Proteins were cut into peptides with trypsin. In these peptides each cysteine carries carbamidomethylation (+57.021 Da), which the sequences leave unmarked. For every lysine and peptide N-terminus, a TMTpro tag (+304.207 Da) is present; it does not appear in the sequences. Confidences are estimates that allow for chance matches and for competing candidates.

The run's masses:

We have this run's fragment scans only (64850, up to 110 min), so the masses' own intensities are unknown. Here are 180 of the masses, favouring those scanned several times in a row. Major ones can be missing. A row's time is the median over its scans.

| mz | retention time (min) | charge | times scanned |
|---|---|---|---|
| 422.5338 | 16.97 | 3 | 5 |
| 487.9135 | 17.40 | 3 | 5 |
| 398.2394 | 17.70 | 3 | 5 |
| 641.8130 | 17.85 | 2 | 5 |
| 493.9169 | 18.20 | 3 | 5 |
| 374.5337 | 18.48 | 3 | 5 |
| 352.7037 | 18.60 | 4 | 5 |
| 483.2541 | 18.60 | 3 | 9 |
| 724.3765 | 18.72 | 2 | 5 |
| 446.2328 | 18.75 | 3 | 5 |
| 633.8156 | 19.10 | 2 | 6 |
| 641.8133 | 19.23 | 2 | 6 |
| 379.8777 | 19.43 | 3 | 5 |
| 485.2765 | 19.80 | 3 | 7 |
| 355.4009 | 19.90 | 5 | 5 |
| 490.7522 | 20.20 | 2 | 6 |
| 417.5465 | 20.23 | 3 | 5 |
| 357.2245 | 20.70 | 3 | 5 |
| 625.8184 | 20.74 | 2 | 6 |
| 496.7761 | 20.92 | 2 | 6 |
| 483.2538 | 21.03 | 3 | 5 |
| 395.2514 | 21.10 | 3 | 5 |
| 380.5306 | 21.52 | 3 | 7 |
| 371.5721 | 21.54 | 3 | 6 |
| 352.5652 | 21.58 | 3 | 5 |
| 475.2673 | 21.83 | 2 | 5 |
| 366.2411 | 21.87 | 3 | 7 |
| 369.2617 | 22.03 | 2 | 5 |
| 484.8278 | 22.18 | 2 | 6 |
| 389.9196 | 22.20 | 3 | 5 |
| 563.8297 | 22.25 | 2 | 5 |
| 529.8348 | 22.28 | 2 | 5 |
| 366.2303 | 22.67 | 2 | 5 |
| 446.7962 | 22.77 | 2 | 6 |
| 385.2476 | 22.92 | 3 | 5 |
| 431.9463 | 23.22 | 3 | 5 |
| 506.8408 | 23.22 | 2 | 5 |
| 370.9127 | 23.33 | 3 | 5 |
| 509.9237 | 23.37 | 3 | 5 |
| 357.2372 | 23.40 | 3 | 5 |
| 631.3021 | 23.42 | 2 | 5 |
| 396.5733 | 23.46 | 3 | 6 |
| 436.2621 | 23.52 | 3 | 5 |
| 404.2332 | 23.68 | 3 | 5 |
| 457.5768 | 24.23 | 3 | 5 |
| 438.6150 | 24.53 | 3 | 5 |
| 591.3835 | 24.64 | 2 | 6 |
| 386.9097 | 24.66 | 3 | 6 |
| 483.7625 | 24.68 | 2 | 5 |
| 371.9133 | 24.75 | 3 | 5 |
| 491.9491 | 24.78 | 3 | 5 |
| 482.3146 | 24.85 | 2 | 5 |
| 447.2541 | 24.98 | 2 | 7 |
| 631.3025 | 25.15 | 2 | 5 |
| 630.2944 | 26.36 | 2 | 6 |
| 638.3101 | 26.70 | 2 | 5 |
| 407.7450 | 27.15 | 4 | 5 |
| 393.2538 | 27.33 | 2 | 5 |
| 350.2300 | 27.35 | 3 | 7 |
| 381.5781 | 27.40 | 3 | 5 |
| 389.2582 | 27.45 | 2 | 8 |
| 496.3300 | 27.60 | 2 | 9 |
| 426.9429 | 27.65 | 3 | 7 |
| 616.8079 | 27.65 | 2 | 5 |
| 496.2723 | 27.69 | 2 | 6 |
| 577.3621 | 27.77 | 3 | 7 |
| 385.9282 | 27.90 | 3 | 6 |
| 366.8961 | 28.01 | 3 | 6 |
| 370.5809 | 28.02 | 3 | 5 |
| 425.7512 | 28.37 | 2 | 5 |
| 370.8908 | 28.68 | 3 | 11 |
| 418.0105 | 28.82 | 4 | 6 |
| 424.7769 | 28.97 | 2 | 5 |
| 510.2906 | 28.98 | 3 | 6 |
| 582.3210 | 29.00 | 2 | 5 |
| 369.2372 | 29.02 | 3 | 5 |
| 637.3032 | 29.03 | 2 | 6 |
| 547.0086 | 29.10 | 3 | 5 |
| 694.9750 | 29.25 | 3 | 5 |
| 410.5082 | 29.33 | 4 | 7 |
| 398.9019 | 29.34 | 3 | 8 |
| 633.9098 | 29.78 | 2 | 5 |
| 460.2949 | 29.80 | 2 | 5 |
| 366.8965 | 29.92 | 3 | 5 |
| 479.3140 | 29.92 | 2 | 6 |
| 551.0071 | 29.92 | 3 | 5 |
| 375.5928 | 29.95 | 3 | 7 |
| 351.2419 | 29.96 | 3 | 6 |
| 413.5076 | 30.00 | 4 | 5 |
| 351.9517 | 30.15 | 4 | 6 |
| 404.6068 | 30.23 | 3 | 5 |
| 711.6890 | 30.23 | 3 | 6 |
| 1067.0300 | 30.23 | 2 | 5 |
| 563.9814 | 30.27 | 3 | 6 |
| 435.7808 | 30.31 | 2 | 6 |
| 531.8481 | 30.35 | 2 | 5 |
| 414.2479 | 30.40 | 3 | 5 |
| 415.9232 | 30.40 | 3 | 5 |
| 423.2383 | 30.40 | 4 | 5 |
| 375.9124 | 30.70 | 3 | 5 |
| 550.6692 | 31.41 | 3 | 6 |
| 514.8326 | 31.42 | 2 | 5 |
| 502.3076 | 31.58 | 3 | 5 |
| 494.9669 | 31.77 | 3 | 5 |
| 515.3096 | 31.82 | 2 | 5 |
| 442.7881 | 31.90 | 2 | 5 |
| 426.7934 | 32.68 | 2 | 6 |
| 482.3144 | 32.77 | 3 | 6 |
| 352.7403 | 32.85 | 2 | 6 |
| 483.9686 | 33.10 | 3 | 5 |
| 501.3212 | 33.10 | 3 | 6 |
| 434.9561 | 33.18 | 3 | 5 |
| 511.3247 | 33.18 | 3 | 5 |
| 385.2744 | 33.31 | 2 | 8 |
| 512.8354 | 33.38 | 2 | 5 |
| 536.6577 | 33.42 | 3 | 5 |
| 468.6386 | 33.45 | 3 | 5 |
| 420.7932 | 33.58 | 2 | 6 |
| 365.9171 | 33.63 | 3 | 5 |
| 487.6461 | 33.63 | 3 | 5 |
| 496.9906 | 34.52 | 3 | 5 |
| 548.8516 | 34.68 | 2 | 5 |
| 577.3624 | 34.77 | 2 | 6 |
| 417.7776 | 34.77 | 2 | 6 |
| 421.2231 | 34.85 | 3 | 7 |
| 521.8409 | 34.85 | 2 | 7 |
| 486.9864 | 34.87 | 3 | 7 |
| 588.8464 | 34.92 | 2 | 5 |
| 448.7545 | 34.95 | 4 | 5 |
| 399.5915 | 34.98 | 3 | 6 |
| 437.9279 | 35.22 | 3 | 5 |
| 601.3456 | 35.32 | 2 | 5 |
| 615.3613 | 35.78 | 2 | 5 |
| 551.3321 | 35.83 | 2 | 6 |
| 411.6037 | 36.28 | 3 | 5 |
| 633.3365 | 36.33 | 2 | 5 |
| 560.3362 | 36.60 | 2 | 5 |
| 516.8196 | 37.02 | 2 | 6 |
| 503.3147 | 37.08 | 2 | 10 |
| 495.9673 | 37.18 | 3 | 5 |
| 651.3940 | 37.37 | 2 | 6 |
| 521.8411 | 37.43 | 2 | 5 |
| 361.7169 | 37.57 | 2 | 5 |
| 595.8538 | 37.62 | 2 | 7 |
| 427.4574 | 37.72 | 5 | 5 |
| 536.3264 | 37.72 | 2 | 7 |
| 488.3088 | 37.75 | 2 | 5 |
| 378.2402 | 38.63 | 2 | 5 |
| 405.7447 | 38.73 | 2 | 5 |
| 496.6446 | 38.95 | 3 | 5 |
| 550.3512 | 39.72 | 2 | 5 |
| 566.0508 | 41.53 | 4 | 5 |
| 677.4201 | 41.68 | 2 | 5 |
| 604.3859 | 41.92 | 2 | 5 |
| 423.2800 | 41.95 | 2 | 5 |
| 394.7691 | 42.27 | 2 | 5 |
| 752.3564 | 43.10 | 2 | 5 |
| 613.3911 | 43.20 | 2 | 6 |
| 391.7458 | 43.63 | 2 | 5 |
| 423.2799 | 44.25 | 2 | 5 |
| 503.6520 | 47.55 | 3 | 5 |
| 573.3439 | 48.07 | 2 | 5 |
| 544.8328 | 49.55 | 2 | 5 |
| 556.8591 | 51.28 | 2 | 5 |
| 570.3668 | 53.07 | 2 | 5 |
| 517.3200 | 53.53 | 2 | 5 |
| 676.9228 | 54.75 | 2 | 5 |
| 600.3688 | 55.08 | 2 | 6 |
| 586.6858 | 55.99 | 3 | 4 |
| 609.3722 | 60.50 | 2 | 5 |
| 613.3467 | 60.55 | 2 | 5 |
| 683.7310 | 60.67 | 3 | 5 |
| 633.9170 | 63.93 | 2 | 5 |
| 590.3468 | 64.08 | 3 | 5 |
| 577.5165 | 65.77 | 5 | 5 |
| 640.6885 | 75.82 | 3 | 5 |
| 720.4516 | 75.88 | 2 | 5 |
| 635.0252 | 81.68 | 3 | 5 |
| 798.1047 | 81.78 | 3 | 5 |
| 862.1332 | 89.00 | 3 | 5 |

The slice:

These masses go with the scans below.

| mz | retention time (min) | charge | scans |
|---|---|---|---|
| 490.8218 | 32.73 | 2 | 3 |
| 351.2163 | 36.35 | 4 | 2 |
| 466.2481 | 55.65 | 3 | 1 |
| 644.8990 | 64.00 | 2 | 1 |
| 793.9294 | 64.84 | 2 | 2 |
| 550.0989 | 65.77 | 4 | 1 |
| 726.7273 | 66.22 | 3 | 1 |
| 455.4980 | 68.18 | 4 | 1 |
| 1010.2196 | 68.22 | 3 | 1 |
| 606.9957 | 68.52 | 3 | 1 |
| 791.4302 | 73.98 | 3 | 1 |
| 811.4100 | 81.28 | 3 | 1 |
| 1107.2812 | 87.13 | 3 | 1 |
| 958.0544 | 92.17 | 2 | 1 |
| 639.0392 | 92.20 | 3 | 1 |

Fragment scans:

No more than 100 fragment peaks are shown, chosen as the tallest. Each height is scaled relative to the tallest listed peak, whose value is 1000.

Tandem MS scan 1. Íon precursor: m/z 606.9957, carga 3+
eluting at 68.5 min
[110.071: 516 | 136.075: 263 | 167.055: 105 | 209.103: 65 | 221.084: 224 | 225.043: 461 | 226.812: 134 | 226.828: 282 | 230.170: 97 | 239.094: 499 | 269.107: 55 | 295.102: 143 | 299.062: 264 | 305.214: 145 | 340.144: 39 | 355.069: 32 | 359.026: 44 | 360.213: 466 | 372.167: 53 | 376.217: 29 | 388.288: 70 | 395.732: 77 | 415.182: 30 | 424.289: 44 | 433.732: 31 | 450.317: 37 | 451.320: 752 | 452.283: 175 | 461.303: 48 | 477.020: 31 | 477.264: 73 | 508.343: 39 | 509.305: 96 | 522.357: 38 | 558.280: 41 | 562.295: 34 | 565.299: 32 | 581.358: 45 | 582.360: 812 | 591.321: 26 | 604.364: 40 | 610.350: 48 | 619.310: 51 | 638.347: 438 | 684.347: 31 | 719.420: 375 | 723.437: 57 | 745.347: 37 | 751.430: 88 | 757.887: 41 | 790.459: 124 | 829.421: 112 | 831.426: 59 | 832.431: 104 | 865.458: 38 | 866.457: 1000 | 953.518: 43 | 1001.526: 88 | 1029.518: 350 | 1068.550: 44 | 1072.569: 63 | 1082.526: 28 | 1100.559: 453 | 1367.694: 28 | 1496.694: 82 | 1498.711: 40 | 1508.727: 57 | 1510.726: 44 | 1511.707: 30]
Proposed peptide: FGELDYAHMK
How sure: confident, 99%
Fragment ions: 110.071 [H immonium], 136.075 [Y immonium], 209.103 [internal AH], 269.107 [internal HM], 305.214 [whole tag], 340.144 [internal AHM], 360.213 [y3^2], 372.167 [internal YAH], 395.732 [y4^2], 415.182 [internal GELD], 424.289 [a1], 451.320 [y1], 452.283 [b1], 477.264 [y5^2], 509.305 [b2], 582.360 [y2], 591.321 [y7^2], 610.350 [a3], 619.310 [b8^2], 638.347 [b3], 684.347 [y9^2], 719.420 [y3], 723.437 [a4], 751.430 [b4], 790.459 [y4], 866.457 [b5], 953.518 [y5], 1001.526 [a6], 1029.518 [b6], 1068.550 [y6], 1072.569 [a7], 1100.559 [b7], 1367.694 [y9]

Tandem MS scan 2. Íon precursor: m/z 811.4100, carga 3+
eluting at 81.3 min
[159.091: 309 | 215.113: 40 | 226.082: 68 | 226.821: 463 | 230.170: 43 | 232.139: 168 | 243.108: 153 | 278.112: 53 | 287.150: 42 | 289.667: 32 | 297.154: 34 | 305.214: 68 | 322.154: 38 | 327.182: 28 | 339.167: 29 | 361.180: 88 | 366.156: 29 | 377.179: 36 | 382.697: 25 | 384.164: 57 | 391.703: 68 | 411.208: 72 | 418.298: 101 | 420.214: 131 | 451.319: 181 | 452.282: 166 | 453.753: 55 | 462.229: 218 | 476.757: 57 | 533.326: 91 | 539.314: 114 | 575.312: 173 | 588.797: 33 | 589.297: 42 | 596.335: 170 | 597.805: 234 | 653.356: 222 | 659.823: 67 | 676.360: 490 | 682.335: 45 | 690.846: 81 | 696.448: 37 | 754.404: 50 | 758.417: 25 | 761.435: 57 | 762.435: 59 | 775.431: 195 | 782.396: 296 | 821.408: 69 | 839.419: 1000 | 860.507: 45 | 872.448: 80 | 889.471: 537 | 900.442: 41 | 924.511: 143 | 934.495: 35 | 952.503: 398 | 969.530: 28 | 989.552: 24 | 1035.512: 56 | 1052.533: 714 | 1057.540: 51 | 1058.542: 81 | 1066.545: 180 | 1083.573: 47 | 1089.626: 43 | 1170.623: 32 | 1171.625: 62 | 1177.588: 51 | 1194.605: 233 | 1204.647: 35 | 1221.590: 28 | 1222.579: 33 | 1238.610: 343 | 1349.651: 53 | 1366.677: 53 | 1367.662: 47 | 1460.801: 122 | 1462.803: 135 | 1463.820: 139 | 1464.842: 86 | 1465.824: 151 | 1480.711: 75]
Proposed peptide: FSGGEGINQWYNVTLTEGR
How sure: confident, 99%
Fragment ions: 159.091 [W immonium], 215.113 [y2-17], 232.139 [y2], 243.108 [internal NQ], 278.112 [internal YN], 305.214 [whole tag], 361.180 [y3], 377.179 [internal YNV], 452.282 [b1], 462.229 [y4], 539.314 [b2], 575.312 [y5], 596.335 [b3], 653.356 [b4], 676.360 [y6], 754.404 [a5], 775.431 [y7], 782.396 [b5], 821.408 [b6-18], 839.419 [b6], 872.448 [y8-17], 889.471 [y8], 924.511 [a7], 934.495 [b7-18], 952.503 [b7], 1035.512 [y9-17], 1052.533 [y9], 1066.545 [b8], 1194.605 [b9], 1221.590 [y10-17], 1238.610 [y10], 1349.651 [y11-17], 1366.677 [y11], 1480.711 [y12]

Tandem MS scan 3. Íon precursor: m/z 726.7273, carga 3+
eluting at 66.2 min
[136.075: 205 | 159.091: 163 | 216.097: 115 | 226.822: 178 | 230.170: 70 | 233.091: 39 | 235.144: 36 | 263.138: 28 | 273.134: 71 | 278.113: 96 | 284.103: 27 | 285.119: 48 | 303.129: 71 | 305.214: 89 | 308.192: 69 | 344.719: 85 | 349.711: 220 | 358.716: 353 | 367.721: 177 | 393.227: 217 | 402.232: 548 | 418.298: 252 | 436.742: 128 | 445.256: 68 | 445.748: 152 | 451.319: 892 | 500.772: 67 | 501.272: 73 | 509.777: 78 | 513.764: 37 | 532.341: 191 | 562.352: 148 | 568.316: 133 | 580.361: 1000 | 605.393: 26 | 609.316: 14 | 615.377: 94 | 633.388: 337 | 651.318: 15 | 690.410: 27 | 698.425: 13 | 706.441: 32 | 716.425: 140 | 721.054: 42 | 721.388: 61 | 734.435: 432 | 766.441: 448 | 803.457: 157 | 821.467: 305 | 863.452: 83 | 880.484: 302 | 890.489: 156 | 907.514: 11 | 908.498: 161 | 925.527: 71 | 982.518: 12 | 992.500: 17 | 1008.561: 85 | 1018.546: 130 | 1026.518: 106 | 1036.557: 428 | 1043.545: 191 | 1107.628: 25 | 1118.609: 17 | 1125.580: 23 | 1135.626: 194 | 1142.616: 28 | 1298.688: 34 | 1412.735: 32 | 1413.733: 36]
Proposed peptide: INTTSSQVYNWEK
How sure: confident, 99%
Fragment ions: 136.075 [Y immonium], 159.091 [W immonium], 216.097 [internal NT], 235.144 [internal VY-28], 263.138 [internal VY], 278.113 [internal YN], 285.119 [internal SSQ-18], 303.129 [internal SSQ], 305.214 [whole tag], 418.298 [b1], 451.319 [y1], 513.764 [y5-17^2], 532.341 [b2], 562.352 [y2-18], 580.361 [y2], 605.393 [a3], 615.377 [b3-18], 633.388 [b3], 706.441 [a4], 716.425 [b4-18], 721.054 [precursor-17^3], 721.388 [precursor-17^3 iso1], 734.435 [b4], 766.441 [y3], 803.457 [b5-18], 821.467 [b5], 863.452 [y4-17], 880.484 [y4], 890.489 [b6-18], 908.498 [b6], 1008.561 [a7], 1018.546 [b7-18], 1026.518 [y5-17], 1036.557 [b7], 1043.545 [y5], 1107.628 [a8], 1118.609 [b8-17], 1125.580 [y6-17], 1135.626 [b8], 1142.616 [y6], 1298.688 [b9], 1412.735 [b10], 1413.733 [b10 iso1]

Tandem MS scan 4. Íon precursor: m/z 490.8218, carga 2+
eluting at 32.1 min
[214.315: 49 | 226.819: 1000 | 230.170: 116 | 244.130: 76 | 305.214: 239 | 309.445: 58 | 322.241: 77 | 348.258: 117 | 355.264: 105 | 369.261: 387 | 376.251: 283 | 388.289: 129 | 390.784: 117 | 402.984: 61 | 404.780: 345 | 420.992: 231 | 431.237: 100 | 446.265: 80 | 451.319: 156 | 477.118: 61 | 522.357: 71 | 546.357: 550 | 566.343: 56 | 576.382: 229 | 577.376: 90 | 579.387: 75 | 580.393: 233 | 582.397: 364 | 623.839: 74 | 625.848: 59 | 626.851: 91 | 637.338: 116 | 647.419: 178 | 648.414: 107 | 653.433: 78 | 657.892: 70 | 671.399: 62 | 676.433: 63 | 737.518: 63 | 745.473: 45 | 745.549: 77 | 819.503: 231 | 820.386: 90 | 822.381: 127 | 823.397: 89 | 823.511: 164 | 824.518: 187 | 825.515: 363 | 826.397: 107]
Proposed peptide: not identified

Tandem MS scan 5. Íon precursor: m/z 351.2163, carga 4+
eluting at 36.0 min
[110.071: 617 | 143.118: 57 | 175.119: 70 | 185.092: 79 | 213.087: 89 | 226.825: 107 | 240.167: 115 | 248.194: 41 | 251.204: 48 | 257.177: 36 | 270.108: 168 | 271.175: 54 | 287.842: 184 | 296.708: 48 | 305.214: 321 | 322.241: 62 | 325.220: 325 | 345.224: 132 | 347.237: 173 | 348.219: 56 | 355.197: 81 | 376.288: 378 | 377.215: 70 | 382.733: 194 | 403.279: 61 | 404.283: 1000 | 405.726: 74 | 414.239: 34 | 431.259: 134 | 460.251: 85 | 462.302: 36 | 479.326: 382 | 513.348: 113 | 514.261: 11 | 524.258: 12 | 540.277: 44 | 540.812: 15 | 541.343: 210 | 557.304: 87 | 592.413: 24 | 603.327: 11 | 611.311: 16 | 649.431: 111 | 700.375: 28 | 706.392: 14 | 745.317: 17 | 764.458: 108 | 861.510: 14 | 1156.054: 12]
Proposed peptide: none found

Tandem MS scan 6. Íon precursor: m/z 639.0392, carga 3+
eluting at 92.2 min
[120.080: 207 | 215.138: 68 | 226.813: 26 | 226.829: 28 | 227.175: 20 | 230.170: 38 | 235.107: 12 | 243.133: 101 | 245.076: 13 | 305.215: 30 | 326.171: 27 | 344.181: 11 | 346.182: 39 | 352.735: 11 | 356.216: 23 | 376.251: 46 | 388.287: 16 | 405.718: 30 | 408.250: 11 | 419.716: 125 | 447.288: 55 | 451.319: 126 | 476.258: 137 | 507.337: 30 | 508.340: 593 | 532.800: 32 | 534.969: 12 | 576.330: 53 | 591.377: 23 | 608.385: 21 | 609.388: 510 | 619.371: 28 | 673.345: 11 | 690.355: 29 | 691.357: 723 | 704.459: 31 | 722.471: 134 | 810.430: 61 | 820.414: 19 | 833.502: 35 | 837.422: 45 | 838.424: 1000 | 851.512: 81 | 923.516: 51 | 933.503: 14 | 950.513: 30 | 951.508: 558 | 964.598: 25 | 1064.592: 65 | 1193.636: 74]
Proposed peptide: AAEDFLLELTGK
How sure: confident, 99%
Fragment ions: 120.080 [F immonium], 215.138 [internal LT], 227.175 [internal LL], 243.133 [internal LE], 245.076 [internal ED], 305.215 [whole tag], 326.171 [internal ELT-18], 344.181 [internal ELT], 352.735 [y4-18^2], 356.216 [internal LLE], 376.251 [b1], 447.288 [b2], 451.319 [y1], 508.340 [y2], 576.330 [b3], 591.377 [y3-18], 609.388 [y3], 673.345 [b4-18], 691.357 [b4], 704.459 [y4-18], 722.471 [y4], 810.430 [a5], 820.414 [b5-18], 833.502 [y5-18], 838.424 [b5], 851.512 [y5], 923.516 [a6], 933.503 [b6-18], 951.508 [b6], 964.598 [y6], 1064.592 [b7], 1193.636 [b8]

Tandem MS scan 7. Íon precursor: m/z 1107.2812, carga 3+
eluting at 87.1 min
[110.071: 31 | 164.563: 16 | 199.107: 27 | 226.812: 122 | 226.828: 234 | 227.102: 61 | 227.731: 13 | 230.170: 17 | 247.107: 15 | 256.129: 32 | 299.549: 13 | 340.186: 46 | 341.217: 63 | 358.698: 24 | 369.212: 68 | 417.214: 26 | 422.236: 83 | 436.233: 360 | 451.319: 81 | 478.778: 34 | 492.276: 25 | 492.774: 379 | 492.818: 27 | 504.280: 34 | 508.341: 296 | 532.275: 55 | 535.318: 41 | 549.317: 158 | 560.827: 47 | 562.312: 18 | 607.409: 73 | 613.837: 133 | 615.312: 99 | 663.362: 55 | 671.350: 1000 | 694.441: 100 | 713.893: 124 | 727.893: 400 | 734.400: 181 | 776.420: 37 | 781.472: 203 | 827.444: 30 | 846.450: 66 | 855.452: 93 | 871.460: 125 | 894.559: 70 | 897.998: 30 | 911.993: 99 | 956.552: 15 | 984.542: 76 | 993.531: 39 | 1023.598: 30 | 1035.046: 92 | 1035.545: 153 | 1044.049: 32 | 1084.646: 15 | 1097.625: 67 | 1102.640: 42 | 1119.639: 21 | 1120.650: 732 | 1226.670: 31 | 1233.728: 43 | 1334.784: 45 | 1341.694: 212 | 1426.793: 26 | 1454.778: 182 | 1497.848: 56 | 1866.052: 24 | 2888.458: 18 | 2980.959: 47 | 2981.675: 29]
Proposed peptide: GEATAHLIEDIPTGIYTIPEISSVGK
How sure: confident, 99%
Fragment ions: 110.071 [H immonium], 199.107 [internal PT], 227.102 [internal PE], 256.129 [internal PTG], 340.186 [internal IPE], 369.212 [internal IPTG], 436.233 [b6^2], 451.319 [y1], 492.774 [b7^2], 508.341 [y2], 532.275 [internal PTGIY], 549.317 [b8^2], 560.827 [y8^2], 562.312 [b3], 607.409 [y3], 613.837 [b9^2], 663.362 [b4], 671.350 [b10^2], 694.441 [y4], 727.893 [b11^2], 734.400 [b5], 776.420 [b12^2], 781.472 [y5], 846.450 [b14-18^2], 855.452 [b14^2], 871.460 [b6], 894.559 [y6], 911.993 [b15^2], 956.552 [a7], 984.542 [b7], 993.531 [b16^2], 1023.598 [y7], 1035.046 [b17-18^2], 1035.545 [b17-18^2 iso1], 1044.049 [b17^2], 1097.625 [b8], 1102.640 [y8-18], 1120.650 [y8], 1226.670 [b9], 1233.728 [y9], 1334.784 [y10], 1341.694 [b10], 1454.778 [b11], 1497.848 [y11], 1866.052 [y15]

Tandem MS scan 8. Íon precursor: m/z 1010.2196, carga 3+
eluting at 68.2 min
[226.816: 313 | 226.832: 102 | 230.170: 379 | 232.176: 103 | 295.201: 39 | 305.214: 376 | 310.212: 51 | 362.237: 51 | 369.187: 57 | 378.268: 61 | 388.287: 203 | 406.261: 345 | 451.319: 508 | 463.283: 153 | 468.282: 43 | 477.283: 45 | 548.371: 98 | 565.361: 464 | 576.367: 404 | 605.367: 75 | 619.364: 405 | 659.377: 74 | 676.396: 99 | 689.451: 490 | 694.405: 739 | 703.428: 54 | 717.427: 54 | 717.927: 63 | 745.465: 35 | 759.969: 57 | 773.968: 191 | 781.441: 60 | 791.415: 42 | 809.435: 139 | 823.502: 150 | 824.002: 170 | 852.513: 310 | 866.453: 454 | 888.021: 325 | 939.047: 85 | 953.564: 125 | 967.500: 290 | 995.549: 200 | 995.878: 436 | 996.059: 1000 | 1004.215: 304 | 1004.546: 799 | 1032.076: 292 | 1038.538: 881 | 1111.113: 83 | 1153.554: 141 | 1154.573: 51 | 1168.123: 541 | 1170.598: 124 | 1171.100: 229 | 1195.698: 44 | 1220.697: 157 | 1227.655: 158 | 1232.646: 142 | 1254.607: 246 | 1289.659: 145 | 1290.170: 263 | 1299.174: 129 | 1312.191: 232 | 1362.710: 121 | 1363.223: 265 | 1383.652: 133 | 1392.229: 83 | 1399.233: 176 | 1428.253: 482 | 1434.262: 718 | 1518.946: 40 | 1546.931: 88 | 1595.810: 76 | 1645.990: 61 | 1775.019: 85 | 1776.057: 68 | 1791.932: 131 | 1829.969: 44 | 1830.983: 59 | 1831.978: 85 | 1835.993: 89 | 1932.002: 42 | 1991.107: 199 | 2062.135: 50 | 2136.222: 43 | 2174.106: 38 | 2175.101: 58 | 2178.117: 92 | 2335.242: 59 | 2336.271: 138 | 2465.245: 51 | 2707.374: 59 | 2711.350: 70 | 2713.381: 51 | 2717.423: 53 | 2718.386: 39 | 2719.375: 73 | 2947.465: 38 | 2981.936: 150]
Proposed peptide: TGLLYTQRPVIVETDATGDENK
How sure: confident, 99%
Fragment ions: 305.214 [whole tag], 310.212 [internal PVI], 378.268 [a1], 406.261 [b1], 451.319 [y1], 463.283 [b2], 548.371 [a3], 565.361 [y2], 576.367 [b3], 619.364 [b8^2], 659.377 [b9-17^2], 676.396 [y3-18], 689.451 [b4], 694.405 [y3], 717.427 [b10^2], 717.927 [b10^2 iso1], 773.968 [b11^2], 791.415 [y4-18], 809.435 [y4], 823.502 [b12^2], 824.002 [b12^2 iso1], 852.513 [b5], 866.453 [y5], 888.021 [b13^2], 953.564 [b6], 967.500 [y6], 996.059 [b15^2], 1004.215 [precursor-18^3], 1004.546 [precursor-17^3], 1038.538 [y7], 1153.554 [y8], 1168.123 [b19^2], 1170.598 [y18^2], 1171.100 [y18^2 iso1], 1220.697 [b8-17], 1232.646 [b20^2], 1254.607 [y9], 1289.659 [b21^2], 1290.170 [b21^2 iso1], 1312.191 [y21^2], 1383.652 [y10], 1546.931 [b11], 1595.810 [y12], 1645.990 [b12], 1791.932 [y14], 1991.107 [b15], 2062.135 [b16], 2335.242 [b19]

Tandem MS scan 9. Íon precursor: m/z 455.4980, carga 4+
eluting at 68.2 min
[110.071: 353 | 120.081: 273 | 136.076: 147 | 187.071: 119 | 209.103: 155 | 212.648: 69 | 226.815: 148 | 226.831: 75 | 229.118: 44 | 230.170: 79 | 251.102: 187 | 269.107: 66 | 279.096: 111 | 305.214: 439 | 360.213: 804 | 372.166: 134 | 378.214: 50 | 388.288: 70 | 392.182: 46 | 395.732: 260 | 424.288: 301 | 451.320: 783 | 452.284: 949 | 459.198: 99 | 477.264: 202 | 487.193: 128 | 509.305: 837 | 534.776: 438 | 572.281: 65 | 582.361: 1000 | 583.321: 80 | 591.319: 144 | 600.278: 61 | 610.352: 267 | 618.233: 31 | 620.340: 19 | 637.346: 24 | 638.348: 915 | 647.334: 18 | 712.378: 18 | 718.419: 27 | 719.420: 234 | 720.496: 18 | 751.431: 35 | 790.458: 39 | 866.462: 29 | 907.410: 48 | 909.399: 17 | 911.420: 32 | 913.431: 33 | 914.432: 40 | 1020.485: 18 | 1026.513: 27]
The same neutral mass as scan 1, at another charge and at about the same time. Shared peaks include that scan's y1, y2, y3, y3^2, y4, y4^2, y5^2 and y7^2.
Proposed peptide: FGELDYAHMK
How sure: confident, 99%
Fragment ions: 110.071 [H immonium], 120.081 [F immonium], 136.076 [Y immonium], 187.071 [internal GE], 209.103 [internal AH], 229.118 [internal LD], 251.102 [internal DY-28], 269.107 [internal HM], 279.096 [internal DY], 305.214 [whole tag], 360.213 [y3^2], 372.166 [internal YAH], 392.182 [internal LDY], 395.732 [y4^2], 424.288 [a1], 451.320 [y1], 452.284 [b1], 477.264 [y5^2], 487.193 [internal DYAH], 509.305 [b2], 534.776 [y6^2], 582.361 [y2], 591.319 [y7^2], 610.352 [a3], 620.340 [b3-18], 638.348 [b3], 647.334 [y8-17^2], 719.420 [y3], 751.431 [b4], 790.458 [y4], 866.462 [b5]

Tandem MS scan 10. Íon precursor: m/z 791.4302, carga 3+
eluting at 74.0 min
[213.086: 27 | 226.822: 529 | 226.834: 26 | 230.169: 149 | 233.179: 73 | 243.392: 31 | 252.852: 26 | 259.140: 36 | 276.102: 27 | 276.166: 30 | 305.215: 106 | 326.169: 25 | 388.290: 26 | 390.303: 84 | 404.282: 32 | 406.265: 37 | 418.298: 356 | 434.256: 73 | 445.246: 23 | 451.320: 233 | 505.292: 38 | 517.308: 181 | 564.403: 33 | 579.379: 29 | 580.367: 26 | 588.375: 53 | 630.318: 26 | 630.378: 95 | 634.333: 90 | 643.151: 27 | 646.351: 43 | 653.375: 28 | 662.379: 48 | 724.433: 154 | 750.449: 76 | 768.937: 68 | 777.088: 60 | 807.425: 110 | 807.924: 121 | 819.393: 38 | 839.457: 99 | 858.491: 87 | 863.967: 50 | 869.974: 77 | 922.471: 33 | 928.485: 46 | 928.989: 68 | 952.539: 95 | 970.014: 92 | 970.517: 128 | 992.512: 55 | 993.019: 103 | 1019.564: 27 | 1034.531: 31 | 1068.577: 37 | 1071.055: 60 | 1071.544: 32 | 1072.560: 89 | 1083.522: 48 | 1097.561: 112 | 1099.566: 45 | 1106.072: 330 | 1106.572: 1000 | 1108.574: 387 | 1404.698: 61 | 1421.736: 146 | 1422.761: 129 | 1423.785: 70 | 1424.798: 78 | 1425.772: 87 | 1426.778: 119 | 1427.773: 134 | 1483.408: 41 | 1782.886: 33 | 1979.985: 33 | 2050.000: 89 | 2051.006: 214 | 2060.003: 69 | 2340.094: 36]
Proposed peptide: EAEYKD(-h2o)WTIEQITR
How sure: unlikely, 20%
Not ruled out: EAEYKDWT(-h2o)IEQITR (unlikely, 20%)
Same sequence; the site is what is uncertain.
Fragment ions for the leading candidate: 259.140 [y2-17], 276.166 [y2], 305.215 [whole tag], 406.265 [a1], 434.256 [b1], 505.292 [b2], 517.308 [y4], 634.333 [b3], 646.351 [y5], 807.425 [b8^2], 807.924 [b8^2 iso1], 863.967 [b9^2], 869.974 [y11^2], 928.485 [b10^2], 928.989 [b10^2 iso1], 970.014 [y13^2], 970.517 [y13^2 iso1], 992.512 [b11^2], 993.019 [b11^2 iso1]

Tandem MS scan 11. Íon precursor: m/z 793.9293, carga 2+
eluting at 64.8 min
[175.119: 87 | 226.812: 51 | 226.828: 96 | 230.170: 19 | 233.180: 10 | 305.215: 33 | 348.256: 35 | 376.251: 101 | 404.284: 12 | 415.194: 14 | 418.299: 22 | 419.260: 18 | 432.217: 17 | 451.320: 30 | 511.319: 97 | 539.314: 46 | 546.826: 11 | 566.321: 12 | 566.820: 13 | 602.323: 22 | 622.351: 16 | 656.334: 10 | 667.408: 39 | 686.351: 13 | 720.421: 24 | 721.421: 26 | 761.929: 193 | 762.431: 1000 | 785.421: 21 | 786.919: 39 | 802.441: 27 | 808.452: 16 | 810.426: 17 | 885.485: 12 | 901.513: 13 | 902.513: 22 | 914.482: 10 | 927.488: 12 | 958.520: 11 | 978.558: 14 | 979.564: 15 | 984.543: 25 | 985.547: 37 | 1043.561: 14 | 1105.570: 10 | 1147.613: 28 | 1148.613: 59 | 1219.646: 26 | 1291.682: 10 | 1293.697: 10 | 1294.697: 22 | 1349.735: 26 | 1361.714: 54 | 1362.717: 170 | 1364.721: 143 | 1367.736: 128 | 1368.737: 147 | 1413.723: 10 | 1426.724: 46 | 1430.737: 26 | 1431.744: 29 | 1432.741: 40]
Proposed peptide: AYM(ox)VSLGIAADR
How sure: confident, 99%
Fragment ions: 175.119 [y1], 305.215 [whole tag], 348.256 [a1], 376.251 [b1], 415.194 [y4-17], 432.217 [y4], 511.319 [a2], 539.314 [b2], 602.323 [y6], 622.351 [b3-64], 686.351 [b3], 721.421 [b4-64], 761.929 [precursor-64^2], 785.421 [b4], 802.441 [y8], 808.452 [b5-64], 901.513 [y9], 978.558 [b7-64], 979.564 [b7-64 iso1], 984.543 [y10-64], 985.547 [b6], 1147.613 [y11-64]

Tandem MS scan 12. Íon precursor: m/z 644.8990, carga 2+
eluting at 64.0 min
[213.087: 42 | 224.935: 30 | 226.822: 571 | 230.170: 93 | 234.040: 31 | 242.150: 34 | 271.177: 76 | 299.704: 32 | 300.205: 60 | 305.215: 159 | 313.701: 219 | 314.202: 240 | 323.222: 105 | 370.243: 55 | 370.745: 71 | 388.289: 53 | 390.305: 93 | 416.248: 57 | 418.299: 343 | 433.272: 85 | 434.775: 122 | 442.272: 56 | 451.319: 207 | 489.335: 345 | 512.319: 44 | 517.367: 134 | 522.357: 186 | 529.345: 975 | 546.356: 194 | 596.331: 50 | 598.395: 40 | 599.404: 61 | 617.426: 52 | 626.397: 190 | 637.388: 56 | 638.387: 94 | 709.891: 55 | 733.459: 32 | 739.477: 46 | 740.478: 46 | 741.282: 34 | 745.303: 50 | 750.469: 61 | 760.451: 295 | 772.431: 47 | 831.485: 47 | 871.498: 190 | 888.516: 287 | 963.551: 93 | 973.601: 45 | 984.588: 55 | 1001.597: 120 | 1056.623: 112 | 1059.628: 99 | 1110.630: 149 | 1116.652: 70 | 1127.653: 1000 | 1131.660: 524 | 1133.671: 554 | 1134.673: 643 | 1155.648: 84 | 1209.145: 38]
Proposed peptide: LVQDAGIIR
How sure: confident, 99%
Fragment ions: 242.150 [internal AGI], 271.177 [y2-17], 305.215 [whole tag], 390.305 [a1], 418.299 [b1], 512.319 [y5-17], 517.367 [b2], 529.345 [y5], 617.426 [a3], 760.451 [b4], 772.431 [y7], 831.485 [b5], 871.498 [y8], 888.516 [b6], 973.601 [a7], 1001.597 [b7]
Likely also present: LAHLQTPDLDAK/3 at m/z 644.05, with 451.319 [y1], 489.335 [b2], 522.357 [y2], 626.397 [b3], 637.388 [y3], 739.477 [b4], 750.469 [y4]

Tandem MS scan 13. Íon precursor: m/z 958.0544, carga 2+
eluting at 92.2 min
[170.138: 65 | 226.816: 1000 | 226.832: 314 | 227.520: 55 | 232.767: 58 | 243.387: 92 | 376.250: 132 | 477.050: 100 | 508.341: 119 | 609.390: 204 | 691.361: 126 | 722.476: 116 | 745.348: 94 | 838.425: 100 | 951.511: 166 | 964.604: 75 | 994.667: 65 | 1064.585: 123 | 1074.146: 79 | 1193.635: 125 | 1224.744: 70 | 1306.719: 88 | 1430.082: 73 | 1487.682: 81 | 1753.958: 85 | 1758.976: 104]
Same neutral mass as scan 6, in a different charge state and at about the same time. Recurring here: scan 6's b5, b6, b7, b8, y2, y3, y4 and y6.
Proposed peptide: AAEDFLLELTGK
How sure: confident, 99%
Fragment ions: 376.250 [b1], 508.341 [y2], 609.390 [y3], 691.361 [b4], 722.476 [y4], 838.425 [b5], 951.511 [b6], 964.604 [y6], 1064.585 [b7], 1193.635 [b8], 1224.744 [y8], 1306.719 [b9]

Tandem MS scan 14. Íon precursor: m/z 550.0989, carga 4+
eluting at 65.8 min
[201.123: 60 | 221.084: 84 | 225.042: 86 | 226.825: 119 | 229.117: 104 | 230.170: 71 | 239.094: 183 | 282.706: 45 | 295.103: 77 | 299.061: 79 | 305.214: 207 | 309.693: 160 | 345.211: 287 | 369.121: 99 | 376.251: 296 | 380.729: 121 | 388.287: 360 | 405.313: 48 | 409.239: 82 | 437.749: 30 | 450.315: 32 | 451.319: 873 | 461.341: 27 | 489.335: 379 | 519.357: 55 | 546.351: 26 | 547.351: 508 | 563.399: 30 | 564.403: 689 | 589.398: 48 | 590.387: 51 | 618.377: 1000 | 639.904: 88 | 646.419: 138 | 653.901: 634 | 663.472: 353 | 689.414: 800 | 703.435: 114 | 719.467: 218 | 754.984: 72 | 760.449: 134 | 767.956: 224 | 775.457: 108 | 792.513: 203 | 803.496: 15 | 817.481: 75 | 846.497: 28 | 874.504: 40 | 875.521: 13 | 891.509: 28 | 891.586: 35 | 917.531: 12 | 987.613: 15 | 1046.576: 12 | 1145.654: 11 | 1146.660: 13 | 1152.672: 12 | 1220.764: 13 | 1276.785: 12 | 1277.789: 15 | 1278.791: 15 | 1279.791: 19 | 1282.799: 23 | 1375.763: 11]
Proposed peptide: AIEAAGGKVEVIK
How sure: confident, 99%
Fragment ions: 201.123 [internal VE-28], 229.117 [internal VE], 282.706 [y2^2], 305.214 [whole tag], 376.251 [b1], 451.319 [y1], 461.341 [a2], 489.335 [b2], 547.351 [internal GGK], 564.403 [y2], 589.398 [internal GKV], 590.387 [a3], 618.377 [b3], 646.419 [internal GGKV], 653.901 [b8^2], 663.472 [y3], 689.414 [b4], 703.435 [b9^2], 719.467 [y8^2], 754.984 [y9^2], 760.449 [b5], 767.956 [b10^2], 792.513 [y4], 891.586 [y5]

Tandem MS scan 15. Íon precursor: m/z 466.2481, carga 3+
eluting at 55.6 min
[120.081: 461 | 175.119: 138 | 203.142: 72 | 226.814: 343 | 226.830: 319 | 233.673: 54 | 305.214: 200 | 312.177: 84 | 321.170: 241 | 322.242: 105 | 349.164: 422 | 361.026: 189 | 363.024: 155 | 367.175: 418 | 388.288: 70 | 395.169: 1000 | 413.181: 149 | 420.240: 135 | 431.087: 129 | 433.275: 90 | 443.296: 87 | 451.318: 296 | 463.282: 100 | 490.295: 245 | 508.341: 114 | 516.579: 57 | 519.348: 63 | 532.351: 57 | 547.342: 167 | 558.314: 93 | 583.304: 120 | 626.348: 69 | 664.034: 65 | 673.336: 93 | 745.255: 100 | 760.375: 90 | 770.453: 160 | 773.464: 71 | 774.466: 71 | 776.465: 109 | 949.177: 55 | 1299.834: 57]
Proposed peptide: QGFSDVFHR
How sure: confident, 99%
Fragment ions: 120.081 [F immonium], 175.119 [y1], 305.214 [whole tag], 312.177 [y2], 433.275 [b1], 490.295 [b2], 558.314 [y4], 673.336 [y5], 760.375 [y6]

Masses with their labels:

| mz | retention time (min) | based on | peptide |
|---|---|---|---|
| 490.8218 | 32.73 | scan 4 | unassigned |
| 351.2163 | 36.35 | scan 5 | unassigned |
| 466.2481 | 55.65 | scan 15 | QGFSDVFHR |
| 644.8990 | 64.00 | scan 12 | LVQDAGIIR |
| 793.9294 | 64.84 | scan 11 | AYM(ox)VSLGIAADR |
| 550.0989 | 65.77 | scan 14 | AIEAAGGKVEVIK |
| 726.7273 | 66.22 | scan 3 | INTTSSQVYNWEK |
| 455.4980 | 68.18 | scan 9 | FGELDYAHMK |
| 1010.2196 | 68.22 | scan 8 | TGLLYTQRPVIVETDATGDENK |
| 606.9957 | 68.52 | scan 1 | FGELDYAHMK |
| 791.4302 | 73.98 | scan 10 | EAEYKD(-h2o)WTIEQITR (only a guess) |
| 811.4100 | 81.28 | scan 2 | FSGGEGINQWYNVTLTEGR |
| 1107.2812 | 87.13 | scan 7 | GEATAHLIEDIPTGIYTIPEISSVGK |
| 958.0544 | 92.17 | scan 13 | AAEDFLLELTGK |
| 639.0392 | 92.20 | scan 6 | AAEDFLLELTGK |